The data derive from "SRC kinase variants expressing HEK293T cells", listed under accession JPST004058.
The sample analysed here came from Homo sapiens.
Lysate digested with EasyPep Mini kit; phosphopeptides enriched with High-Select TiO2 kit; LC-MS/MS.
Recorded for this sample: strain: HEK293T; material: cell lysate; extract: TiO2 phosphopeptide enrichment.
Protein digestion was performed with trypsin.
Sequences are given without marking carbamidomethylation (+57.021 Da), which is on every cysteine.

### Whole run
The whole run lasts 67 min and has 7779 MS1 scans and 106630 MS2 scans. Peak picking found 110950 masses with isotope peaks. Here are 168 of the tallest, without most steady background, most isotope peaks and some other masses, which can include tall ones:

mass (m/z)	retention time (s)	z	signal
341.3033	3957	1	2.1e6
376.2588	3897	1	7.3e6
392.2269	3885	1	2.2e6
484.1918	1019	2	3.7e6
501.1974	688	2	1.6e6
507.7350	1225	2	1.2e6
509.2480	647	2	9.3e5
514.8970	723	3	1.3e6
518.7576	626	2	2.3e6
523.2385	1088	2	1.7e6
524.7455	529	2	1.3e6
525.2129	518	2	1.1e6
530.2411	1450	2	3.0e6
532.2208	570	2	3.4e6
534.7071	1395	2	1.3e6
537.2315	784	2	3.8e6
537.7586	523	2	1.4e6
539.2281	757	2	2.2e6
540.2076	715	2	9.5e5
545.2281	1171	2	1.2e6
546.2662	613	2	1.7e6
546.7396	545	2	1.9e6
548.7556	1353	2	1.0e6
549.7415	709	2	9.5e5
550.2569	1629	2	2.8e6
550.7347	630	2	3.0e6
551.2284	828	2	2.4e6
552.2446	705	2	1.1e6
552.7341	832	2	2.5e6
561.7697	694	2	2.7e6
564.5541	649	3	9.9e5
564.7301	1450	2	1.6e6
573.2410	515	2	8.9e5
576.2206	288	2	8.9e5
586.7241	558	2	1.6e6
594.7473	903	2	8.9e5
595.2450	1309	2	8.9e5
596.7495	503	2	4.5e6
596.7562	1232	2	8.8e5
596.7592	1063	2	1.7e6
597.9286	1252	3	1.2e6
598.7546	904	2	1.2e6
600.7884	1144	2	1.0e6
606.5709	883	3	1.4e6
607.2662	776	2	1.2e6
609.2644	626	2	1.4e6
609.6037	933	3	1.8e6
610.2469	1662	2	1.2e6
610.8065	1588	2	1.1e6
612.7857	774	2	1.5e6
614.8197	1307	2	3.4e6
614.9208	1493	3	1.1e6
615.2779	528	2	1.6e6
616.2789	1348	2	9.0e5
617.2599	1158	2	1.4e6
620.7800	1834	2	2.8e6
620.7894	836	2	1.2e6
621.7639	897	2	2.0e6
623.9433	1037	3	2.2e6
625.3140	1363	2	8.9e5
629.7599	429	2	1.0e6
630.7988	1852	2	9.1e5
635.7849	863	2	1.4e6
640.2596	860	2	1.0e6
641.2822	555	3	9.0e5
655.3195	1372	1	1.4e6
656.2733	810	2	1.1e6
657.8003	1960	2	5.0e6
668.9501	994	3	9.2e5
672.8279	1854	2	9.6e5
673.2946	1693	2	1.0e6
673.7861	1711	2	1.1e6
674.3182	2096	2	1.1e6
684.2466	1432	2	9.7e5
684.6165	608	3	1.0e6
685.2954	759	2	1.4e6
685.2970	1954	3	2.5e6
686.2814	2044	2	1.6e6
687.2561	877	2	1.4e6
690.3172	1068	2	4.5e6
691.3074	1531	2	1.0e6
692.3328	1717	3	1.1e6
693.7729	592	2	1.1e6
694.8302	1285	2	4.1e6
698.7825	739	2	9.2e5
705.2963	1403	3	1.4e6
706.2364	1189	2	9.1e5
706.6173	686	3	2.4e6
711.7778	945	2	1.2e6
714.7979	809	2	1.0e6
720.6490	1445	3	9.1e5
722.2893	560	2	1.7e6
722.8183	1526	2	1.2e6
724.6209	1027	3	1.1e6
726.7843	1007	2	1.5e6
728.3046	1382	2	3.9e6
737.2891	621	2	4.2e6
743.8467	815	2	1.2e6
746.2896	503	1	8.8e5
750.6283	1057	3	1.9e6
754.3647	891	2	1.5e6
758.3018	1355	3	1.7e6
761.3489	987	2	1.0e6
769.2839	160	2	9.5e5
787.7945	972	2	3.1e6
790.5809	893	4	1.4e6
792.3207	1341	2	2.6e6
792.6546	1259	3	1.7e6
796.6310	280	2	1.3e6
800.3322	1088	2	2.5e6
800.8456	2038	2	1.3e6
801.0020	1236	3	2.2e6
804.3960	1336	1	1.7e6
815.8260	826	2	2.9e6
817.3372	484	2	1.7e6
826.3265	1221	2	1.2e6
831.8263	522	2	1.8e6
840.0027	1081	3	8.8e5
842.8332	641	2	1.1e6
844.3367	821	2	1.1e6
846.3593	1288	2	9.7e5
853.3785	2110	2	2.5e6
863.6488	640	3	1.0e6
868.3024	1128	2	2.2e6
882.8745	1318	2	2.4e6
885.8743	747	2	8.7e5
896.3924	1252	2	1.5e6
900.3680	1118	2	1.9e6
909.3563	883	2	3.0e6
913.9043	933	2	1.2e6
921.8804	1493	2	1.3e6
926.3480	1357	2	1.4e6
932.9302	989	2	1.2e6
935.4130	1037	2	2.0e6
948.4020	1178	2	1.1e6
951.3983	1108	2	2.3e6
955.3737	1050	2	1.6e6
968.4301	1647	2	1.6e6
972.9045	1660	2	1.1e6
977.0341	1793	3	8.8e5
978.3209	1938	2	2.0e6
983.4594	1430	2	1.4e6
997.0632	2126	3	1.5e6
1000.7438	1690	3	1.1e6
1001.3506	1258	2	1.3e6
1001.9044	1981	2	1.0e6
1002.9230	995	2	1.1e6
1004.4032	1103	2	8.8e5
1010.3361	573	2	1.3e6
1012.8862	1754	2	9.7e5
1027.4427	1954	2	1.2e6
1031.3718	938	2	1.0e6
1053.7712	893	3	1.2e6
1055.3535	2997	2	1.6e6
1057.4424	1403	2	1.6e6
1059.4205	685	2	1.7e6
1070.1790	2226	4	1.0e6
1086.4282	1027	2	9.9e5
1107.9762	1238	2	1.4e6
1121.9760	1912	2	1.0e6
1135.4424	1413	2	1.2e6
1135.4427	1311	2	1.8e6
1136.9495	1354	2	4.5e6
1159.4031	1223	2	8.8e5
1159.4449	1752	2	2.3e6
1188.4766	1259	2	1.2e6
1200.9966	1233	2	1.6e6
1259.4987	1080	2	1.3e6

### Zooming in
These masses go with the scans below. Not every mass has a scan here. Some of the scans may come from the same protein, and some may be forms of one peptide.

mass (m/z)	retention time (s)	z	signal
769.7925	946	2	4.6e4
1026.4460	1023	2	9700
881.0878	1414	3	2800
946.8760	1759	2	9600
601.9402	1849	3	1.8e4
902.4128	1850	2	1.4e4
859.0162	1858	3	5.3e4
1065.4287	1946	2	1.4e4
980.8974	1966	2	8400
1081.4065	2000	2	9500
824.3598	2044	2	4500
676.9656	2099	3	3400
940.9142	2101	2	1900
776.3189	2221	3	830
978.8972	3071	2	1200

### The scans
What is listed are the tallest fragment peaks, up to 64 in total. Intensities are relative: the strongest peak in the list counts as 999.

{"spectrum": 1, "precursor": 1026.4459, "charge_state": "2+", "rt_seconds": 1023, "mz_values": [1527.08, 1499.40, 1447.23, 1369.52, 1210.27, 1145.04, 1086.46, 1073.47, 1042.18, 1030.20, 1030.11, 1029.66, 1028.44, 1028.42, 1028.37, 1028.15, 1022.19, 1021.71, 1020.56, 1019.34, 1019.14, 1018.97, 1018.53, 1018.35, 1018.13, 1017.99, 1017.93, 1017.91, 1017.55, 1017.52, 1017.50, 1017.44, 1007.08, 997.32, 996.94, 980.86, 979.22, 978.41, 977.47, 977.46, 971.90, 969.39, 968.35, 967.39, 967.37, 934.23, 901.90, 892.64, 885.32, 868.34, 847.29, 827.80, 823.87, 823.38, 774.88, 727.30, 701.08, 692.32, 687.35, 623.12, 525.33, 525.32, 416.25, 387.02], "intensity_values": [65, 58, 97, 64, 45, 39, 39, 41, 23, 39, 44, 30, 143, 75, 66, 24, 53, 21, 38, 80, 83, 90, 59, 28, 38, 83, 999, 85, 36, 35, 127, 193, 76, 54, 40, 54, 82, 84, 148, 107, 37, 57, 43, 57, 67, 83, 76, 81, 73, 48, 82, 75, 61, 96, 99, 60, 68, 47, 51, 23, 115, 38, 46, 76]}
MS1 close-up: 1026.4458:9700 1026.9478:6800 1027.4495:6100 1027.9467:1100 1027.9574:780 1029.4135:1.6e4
Possible peptides:
1) QYDPPAESQQSES[+79.9663]PPRR - 55%
2) none of these - 45%
Source protein: Kinesin light chain 3 (KLC3, Q6P597), if the peptide is right
Peak labels:
ion	m/z
y4	525.33
y5	692.32
y14^2	823.38
precursor-98^2	977.46
precursor-18^2	1017.44
precursor-17^2	1017.93

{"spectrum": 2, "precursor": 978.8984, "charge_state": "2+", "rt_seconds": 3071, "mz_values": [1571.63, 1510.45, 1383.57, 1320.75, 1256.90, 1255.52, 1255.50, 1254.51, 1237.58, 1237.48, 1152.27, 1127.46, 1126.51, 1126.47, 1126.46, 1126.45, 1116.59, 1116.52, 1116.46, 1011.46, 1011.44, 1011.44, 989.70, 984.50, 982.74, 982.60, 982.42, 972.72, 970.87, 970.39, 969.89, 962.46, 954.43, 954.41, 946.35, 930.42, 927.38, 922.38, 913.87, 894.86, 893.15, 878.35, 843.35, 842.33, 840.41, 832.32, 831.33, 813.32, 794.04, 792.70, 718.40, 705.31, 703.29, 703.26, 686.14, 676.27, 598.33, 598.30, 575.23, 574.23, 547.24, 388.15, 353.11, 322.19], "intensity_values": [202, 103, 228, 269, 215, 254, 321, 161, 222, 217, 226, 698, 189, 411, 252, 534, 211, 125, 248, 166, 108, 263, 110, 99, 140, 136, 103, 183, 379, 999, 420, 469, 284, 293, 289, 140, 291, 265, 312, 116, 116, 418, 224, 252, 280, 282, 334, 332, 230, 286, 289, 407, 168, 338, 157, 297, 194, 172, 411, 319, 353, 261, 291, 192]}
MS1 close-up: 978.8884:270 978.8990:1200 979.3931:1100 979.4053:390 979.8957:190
Possible peptides:
1) NSEGWEQN[+0.9840]GLY[+79.9663]EFFR - 90%
Source protein: Calcium homeostasis endoplasmic reticulum protein (CHERP, Q8IWX8)
Peak labels:
ion	m/z
y2	322.19
b4	388.15
b5	574.23
y4	598.30
b6	703.26
b7-18	813.32
b7	831.33
y13^2	878.35
b8	946.35
y6	954.41
precursor-18^2	969.89
precursor-17^2	970.39
y7	1011.44
b10	1116.46
y8	1126.46
y9-17	1237.48
y9	1254.51
y10	1383.57

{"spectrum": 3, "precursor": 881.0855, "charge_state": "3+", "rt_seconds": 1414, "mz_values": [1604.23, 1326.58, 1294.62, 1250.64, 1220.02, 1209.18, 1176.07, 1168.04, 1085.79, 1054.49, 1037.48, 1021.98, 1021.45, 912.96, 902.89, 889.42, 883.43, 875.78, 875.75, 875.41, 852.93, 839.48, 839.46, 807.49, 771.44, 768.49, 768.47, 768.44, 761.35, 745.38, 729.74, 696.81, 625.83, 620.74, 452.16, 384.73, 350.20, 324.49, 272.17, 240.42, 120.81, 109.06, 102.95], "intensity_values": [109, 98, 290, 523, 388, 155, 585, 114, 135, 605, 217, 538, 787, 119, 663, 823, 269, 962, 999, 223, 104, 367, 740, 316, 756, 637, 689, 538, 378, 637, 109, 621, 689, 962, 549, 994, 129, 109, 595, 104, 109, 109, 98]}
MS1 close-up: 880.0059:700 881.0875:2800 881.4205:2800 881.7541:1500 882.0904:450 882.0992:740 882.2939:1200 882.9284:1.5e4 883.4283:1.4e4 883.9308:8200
Possible peptides:
1) TEQEAAQRAS[+79.9663]PAAPADGAAPAQPSIR - 35%
2) T[+79.9663]EQEAAQRASPAAPADGAAPAQPSIR - 25%
3) none of these - 40%
Too few site-determining ions to place the modification firmly.
Source protein: Calmodulin-regulated spectrin-associated protein 3 (CAMSAP3, Q9P1Y5), if the peptide is right
Peak labels, taking the likeliest candidate:
ion	m/z
y7^2	384.73
y13^2	625.83
y16^2	745.38
y7	768.44
y8	839.48
precursor-17^3	875.41
b21^2	1021.45
b10-98	1054.49
y13	1250.64

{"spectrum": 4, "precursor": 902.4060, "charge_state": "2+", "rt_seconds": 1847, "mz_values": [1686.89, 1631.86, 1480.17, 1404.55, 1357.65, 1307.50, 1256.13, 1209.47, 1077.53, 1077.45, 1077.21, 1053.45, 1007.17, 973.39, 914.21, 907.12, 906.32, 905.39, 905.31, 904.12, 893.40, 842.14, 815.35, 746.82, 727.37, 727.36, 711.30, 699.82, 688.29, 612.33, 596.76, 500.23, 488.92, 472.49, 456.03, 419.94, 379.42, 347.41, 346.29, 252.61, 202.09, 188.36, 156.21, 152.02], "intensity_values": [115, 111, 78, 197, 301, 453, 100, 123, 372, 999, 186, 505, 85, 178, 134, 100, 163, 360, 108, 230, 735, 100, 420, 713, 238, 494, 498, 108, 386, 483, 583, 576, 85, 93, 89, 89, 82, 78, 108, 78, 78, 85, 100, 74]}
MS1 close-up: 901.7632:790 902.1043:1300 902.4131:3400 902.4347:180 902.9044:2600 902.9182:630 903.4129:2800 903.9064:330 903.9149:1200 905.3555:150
Possible peptides:
1) GVGVALDDPYENY[+79.9663]RR - 90%
Source protein: Calcium homeostasis endoplasmic reticulum protein (CHERP, Q8IWX8)
Peak labels:
ion	m/z
b7	612.33
y4	688.29
b8	727.37
b14^2	815.35
precursor-18^2	893.40
y7	1077.45
y9	1307.50

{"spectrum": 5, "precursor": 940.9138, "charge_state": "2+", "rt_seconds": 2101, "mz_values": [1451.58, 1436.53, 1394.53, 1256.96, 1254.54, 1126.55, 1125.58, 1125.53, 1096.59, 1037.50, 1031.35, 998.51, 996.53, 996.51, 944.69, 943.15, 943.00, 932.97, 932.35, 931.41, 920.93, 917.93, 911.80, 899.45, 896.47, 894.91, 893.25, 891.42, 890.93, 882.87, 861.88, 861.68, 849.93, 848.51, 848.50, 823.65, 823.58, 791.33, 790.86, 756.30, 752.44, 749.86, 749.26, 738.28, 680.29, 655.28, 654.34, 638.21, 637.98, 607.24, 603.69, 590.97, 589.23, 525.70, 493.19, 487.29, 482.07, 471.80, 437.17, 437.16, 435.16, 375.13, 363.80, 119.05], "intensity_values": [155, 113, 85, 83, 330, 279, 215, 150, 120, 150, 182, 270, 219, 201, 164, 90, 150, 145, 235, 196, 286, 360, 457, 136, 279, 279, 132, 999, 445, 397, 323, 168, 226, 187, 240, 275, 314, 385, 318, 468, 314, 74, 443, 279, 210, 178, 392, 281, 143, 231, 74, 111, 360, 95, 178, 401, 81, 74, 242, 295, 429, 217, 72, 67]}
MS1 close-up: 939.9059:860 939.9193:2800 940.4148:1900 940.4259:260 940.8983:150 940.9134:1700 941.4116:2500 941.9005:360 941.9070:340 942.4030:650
Possible peptides:
1) SAYDSTMETMNYAQIR - 90%
Source protein: ATP-citrate synthase (ACLY, P53396)
Peak labels:
ion	m/z
b4	437.17
y4	487.29
b6-18	607.24
b7-18	738.28
b7	756.30
y14^2	861.88
y8	996.51
y9	1125.53
b12	1394.53

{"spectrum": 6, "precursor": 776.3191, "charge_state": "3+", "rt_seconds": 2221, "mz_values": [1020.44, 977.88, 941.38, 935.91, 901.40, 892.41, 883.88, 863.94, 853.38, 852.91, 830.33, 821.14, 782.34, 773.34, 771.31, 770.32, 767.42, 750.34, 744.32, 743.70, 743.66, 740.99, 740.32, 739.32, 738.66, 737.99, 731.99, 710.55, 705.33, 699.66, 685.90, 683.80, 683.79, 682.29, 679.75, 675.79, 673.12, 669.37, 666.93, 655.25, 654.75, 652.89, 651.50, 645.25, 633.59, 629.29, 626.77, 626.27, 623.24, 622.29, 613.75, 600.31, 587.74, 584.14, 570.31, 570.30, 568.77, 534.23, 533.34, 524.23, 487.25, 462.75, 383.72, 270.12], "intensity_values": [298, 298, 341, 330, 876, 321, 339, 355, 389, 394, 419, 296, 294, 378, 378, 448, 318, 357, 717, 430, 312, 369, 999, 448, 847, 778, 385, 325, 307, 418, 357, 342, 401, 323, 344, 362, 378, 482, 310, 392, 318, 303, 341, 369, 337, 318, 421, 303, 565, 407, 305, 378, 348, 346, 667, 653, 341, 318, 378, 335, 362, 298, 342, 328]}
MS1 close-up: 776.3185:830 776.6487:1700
Possible peptides:
1) GTEAS[+79.9663]PPQNNSGSSS[+79.9663]PVFTFR - 50%
2) GTEAS[+79.9663]PPQNNSGSS[+79.9663]SPVFTFR - 15%
3) GTEASPPQNNS[+79.9663]GSSS[+79.9663]PVFTFR - 5%
4) GTEASPPQNNSGS[+79.9663]SS[+79.9663]PVFTFR - 5%
5) none of these - 25%
Too few site-determining ions to place the modification firmly.
Source protein: Calmodulin-regulated spectrin-associated protein 3 (CAMSAP3, Q9P1Y5), if the peptide is right
Peak labels, taking the likeliest candidate:
ion	m/z
y4	570.30
b7-98	622.29
y11^2	626.27
y5	669.37
y13^2	740.32
precursor-98^3	743.66
b8-98	750.34
precursor-18^3	770.32
y16-18^2	892.41
y16^2	901.40
y17-98^2	935.91
y8	1020.44

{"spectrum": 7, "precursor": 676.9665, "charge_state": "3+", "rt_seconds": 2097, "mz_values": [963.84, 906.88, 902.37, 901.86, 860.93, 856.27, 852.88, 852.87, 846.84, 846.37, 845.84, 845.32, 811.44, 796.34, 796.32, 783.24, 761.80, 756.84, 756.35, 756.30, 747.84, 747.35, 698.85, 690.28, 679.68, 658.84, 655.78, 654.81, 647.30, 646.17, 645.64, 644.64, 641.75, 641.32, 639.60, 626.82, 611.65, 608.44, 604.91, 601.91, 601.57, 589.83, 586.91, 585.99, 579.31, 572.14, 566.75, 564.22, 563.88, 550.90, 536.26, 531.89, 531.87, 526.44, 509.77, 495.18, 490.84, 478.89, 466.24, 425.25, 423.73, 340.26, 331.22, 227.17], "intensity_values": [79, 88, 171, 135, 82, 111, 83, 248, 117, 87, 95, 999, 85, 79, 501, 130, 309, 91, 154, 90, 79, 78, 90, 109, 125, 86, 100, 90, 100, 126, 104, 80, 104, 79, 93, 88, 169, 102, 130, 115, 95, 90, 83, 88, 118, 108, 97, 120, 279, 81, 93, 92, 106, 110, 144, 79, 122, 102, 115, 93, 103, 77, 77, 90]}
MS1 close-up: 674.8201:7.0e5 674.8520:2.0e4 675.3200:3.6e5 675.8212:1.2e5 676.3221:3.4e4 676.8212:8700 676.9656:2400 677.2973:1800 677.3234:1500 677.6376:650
Possible peptides:
1) ILIPS[+79.9663]DIESS[+79.9663]KS[+79.9663]STRR - 10%
2) ILIPS[+79.9663]DIESSKS[+79.9663]S[+79.9663]TRR - 10%
3) ILIPS[+79.9663]DIES[+79.9663]S[+79.9663]KSSTRR - 10%
4) ILIPS[+79.9663]DIES[+79.9663]SKS[+79.9663]STRR - 5%
5) none of these - 65%
Too few site-determining ions to place the modification firmly.
Source protein: NK-tumor recognition protein (NKTR, P30414), if the peptide is right
Peak labels, taking the likeliest candidate:
ion	m/z
y2	331.22
b3	340.26
y13^3	563.88
y10^2	655.78
y13-98^2	796.32
y13^2	845.32
y14-98^2	852.87
y14^2	901.86
y14^2 13C	902.37

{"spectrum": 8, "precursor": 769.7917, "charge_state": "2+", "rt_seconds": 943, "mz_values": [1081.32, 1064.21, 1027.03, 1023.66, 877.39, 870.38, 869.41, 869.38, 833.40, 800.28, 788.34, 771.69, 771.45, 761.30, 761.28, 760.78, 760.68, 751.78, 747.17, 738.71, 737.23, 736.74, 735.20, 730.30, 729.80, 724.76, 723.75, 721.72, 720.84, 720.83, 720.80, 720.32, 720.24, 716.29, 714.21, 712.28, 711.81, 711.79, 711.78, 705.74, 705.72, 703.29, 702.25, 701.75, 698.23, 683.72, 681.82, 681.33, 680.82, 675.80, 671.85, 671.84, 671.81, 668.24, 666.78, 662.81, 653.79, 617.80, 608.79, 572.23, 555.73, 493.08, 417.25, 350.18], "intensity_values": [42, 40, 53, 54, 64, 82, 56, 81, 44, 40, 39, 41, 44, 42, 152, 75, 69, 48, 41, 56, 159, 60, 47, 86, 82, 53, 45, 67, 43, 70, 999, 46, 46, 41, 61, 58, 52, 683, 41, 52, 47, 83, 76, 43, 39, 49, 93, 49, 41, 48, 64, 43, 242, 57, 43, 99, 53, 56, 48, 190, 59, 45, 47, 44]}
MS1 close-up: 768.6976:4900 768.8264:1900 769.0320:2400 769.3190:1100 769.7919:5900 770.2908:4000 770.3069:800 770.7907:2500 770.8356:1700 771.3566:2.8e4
Possible peptides:
1) GRECS[+79.9663]PTSS[+79.9663]LER - 30%
2) GRECS[+79.9663]PTS[+79.9663]SLER - 15%
3) GRECS[+79.9663]PT[+79.9663]SSLER - 10%
4) none of these - 45%
Too few site-determining ions to place the modification firmly.
Source protein: PHD and RING finger domain-containing protein 1 (PHRF1, Q9P1Y6), if the peptide is right
Peak labels, taking the likeliest candidate:
ion	m/z
y3	417.25
b5-98	572.23
precursor-98^2	720.80
precursor-18^2	760.78
precursor-17^2	761.28
y7	869.38
y7 13C	870.38

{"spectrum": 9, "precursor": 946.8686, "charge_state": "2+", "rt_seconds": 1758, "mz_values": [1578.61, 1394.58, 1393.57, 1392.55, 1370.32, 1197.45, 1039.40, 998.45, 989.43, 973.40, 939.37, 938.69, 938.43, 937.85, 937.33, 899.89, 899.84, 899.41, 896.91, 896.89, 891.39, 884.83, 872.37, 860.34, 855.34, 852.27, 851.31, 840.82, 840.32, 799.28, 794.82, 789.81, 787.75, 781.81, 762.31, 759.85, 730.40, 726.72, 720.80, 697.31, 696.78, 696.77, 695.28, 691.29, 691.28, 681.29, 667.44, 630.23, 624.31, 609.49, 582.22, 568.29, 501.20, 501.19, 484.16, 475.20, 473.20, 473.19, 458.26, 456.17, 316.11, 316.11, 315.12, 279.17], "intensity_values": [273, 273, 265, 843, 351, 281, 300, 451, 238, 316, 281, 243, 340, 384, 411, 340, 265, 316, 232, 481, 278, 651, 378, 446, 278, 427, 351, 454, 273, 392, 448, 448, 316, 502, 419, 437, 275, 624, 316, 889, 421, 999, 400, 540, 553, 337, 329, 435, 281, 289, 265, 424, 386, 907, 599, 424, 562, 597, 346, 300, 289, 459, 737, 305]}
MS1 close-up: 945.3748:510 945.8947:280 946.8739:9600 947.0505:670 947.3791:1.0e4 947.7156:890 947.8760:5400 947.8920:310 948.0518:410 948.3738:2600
Possible peptides:
1) NAEGEPVCNACGLY[+79.9663]MK - 90%
Source protein: Transcription factor GATA-4 (GATA4, P43694) (or a close relative)
Peak labels:
ion	m/z
a5	473.20
b5	501.19
y5	691.29
y11^2	696.78
b7	697.31
y13^2	789.81
b8-17	840.32
y6	851.31
precursor-18^2	937.85
y11	1392.55
y13	1578.61

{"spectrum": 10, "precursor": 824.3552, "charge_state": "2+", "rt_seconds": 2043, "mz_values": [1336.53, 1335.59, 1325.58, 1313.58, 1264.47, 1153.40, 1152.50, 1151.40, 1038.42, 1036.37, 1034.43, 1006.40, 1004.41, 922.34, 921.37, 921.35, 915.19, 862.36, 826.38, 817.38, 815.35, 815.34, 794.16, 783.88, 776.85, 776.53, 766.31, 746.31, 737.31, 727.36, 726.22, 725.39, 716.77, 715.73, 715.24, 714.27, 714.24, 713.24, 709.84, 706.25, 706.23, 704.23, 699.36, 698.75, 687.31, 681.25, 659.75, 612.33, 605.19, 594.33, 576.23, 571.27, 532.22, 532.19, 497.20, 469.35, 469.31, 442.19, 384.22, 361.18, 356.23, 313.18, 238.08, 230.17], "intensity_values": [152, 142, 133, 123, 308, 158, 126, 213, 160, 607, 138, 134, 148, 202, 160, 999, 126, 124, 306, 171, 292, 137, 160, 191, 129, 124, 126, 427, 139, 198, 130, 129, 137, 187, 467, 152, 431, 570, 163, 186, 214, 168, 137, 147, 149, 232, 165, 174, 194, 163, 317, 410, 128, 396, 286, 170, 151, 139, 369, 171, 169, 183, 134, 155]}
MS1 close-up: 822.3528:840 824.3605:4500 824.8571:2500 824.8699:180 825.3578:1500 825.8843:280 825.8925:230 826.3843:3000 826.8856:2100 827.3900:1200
Against scan 4, this peptide measures about 156.10 Da lighter. The peaks in common include that scan's b7 and b8. Moved by the same mass: that scan's y4 to 532.19 (y3 here), y7 to 921.35 (y6 here), y9 to 1151.40 (y8 here).
Possible peptides:
1) GVGVALDDPYENY[+79.9663]R - 95%
Source protein: Calcium homeostasis endoplasmic reticulum protein (CHERP, Q8IWX8)
Peak labels:
ion	m/z
b4	313.18
a5	356.23
b5	384.22
y3	532.19
b7-18	594.33
b7	612.33
y10-17^2	659.75
b8	727.36
y12-18^2	737.31
y12^2	746.31
precursor-18^2	815.35
y6	921.35
y7	1036.37
y8	1151.40
y9	1264.47

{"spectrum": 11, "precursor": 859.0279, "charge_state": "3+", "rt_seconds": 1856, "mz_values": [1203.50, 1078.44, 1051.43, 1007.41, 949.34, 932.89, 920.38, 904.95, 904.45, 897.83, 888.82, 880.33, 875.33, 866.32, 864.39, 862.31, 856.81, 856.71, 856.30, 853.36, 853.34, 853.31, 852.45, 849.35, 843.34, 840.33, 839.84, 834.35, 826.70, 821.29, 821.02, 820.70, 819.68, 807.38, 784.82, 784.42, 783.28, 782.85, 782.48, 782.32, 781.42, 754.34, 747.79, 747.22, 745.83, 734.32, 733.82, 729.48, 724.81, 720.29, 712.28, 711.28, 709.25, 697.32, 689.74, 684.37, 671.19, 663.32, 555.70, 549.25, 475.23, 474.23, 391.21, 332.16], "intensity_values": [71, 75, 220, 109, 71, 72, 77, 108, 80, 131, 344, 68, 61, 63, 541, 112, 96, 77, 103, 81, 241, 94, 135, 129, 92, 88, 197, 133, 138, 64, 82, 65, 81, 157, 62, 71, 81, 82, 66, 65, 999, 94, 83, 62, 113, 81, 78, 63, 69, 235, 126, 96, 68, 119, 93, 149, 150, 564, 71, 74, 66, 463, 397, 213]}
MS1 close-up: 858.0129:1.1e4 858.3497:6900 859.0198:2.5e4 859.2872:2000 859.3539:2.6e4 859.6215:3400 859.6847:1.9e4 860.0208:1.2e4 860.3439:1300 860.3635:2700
Possible peptides:
1) S[+79.9663]RS[+79.9663]PT[+79.9663]PPSSAGLGSNSAPPIPDSR - 50%
2) S[+79.9663]RS[+79.9663]PTPPSS[+79.9663]AGLGSNSAPPIPDSR - 5%
3) S[+79.9663]RS[+79.9663]PTPPS[+79.9663]SAGLGSNSAPPIPDSR - 5%
4) none of these - 40%
Too few site-determining ions to place the modification firmly.
Source protein: Calcium homeostasis endoplasmic reticulum protein (CHERP, Q8IWX8), if the peptide is right
Peak labels, taking the likeliest candidate:
ion	m/z
y7^2	391.21
y4	474.23
b10-98^2	555.70
b5-98	671.19
y6	684.37
b12^2	689.74
b13-18^2	709.25
y7	781.42
y8	852.45
b16-18^2	853.31
precursor-17^3	853.34
b16^2	862.31
b17-18^2	888.82
b17^2	897.83
b20^2	1051.43

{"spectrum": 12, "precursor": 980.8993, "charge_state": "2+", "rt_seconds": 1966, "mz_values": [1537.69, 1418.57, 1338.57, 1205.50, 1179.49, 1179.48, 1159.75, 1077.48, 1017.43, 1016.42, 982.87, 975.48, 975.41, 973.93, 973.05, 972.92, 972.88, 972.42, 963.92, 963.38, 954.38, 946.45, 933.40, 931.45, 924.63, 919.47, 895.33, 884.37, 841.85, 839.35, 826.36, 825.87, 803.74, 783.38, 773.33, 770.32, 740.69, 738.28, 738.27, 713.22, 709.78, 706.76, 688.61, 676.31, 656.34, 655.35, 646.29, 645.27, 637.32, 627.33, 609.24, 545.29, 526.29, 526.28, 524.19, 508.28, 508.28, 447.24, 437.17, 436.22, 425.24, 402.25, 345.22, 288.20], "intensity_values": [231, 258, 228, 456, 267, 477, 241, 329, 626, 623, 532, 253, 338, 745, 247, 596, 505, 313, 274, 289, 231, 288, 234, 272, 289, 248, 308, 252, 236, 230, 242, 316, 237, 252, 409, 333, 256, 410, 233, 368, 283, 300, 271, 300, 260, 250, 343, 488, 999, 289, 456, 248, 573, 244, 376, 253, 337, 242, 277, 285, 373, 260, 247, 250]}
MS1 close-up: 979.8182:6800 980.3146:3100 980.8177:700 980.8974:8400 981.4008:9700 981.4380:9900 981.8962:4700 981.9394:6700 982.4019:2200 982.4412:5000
Possible peptides:
1) SAYDSTMETMNY[+79.9663]AQIR - 90%
Source protein: ATP-citrate synthase (ACLY, P53396)
Peak labels:
ion	m/z
y2	288.20
b4	437.17
b7-18	738.28
y7	975.41
y9	1205.50

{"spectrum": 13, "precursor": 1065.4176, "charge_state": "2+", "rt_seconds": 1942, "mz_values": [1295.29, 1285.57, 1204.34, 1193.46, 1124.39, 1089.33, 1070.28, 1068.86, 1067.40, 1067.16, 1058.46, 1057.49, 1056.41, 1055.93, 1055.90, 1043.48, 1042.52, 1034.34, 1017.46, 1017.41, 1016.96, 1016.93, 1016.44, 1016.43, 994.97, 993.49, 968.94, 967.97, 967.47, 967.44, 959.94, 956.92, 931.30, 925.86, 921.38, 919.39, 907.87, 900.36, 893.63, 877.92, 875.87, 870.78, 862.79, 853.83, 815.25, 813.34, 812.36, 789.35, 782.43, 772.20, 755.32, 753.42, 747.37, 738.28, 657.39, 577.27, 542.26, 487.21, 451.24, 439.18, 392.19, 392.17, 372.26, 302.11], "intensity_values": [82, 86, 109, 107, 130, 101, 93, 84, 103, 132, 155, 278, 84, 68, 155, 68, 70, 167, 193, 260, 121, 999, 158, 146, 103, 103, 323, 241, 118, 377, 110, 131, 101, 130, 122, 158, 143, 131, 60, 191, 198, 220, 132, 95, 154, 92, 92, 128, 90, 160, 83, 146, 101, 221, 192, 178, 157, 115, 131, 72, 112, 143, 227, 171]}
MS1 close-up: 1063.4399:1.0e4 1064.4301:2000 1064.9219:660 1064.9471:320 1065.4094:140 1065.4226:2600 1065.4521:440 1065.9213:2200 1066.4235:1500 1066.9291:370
Possible peptides:
1) AASIENVLQDS[+79.9663]S[+79.9663]PEHCGR - 55%
2) none of these - 45%
Source protein: E3 ubiquitin-protein ligase MGRN1 (MGRN1, O60291), if the peptide is right
Peak labels:
ion	m/z
y3	392.17
y6	755.32
precursor-98^2	1016.43
precursor-18^2	1056.41
y8	1089.33
y9	1204.34

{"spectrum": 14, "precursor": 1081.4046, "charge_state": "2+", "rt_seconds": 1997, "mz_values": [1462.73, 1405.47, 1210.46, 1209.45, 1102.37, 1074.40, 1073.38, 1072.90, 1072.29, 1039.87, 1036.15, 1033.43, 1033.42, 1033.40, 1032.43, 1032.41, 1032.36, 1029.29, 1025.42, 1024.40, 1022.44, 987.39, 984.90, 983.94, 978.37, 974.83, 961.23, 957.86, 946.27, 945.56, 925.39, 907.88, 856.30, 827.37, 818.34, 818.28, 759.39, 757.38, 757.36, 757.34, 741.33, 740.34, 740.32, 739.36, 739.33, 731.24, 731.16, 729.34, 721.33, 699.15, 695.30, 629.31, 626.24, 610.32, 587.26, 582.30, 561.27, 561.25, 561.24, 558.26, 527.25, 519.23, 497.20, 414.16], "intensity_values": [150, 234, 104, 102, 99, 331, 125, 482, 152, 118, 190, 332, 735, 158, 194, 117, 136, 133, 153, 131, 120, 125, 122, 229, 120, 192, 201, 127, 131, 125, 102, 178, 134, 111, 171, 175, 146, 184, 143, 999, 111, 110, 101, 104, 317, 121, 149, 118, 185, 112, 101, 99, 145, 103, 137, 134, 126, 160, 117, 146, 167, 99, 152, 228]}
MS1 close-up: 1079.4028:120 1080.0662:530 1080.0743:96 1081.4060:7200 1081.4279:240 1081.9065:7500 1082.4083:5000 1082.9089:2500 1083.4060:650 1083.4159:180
Possible peptides:
1) YSYLTEPGMS[+79.9663]PQS[+79.9663]PCER - 90%
Source protein: Isoform 2 of Ankyrin-3 (ANK3, Q12955-4) (or a close relative)
Peak labels:
ion	m/z
b3	414.16
b4	527.25
y4	561.25
a6	729.34
b6-18	739.33
b6	757.34
y13^2	818.28
y6	856.30
precursor-98^2	1032.41
precursor-17^2	1072.90
b10	1209.45
b10 13C	1210.46
y11	1405.47

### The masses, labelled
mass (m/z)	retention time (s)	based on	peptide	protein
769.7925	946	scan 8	GRECS[+79.9663]PTSS[+79.9663]LER (only a guess)	PHRF1, if the peptide is right
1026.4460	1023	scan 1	QYDPPAESQQSES[+79.9663]PPRR (uncertain)	KLC3, if the peptide is right
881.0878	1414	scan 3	TEQEAAQRAS[+79.9663]PAAPADGAAPAQPSIR (only a guess)	CAMSAP3, if the peptide is right
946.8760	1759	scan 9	NAEGEPVCNACGLY[+79.9663]MK	GATA4 (or a close relative)
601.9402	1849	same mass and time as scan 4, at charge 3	GVGVALDDPYENY[+79.9663]RR	CHERP
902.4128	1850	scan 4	GVGVALDDPYENY[+79.9663]RR	CHERP
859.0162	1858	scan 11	S[+79.9663]RS[+79.9663]PT[+79.9663]PPSSAGLGSNSAPPIPDSR (uncertain)	CHERP, if the peptide is right
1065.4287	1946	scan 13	AASIENVLQDS[+79.9663]S[+79.9663]PEHCGR (uncertain)	MGRN1, if the peptide is right
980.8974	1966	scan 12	SAYDSTMETMNY[+79.9663]AQIR	ACLY
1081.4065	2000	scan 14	YSYLTEPGMS[+79.9663]PQS[+79.9663]PCER	ANK3 (or a close relative)
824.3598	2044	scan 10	GVGVALDDPYENY[+79.9663]R	CHERP
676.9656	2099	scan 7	ILIPS[+79.9663]DIESS[+79.9663]KS[+79.9663]STRR (only a guess)	NKTR, if the peptide is right
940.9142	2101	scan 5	SAYDSTMETMNYAQIR	ACLY
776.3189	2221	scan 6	GTEAS[+79.9663]PPQNNSGSSS[+79.9663]PVFTFR (only a guess)	CAMSAP3, if the peptide is right
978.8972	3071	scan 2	NSEGWEQN[+0.9840]GLY[+79.9663]EFFR	CHERP

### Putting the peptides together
- Scans 2, 4 and 10: 3 peptides of Calcium homeostasis endoplasmic reticulum protein (CHERP, Q8IWX8). These scans cover residues 704-718 and 885-899 of its 916 residues. Scan 11 may belong here too.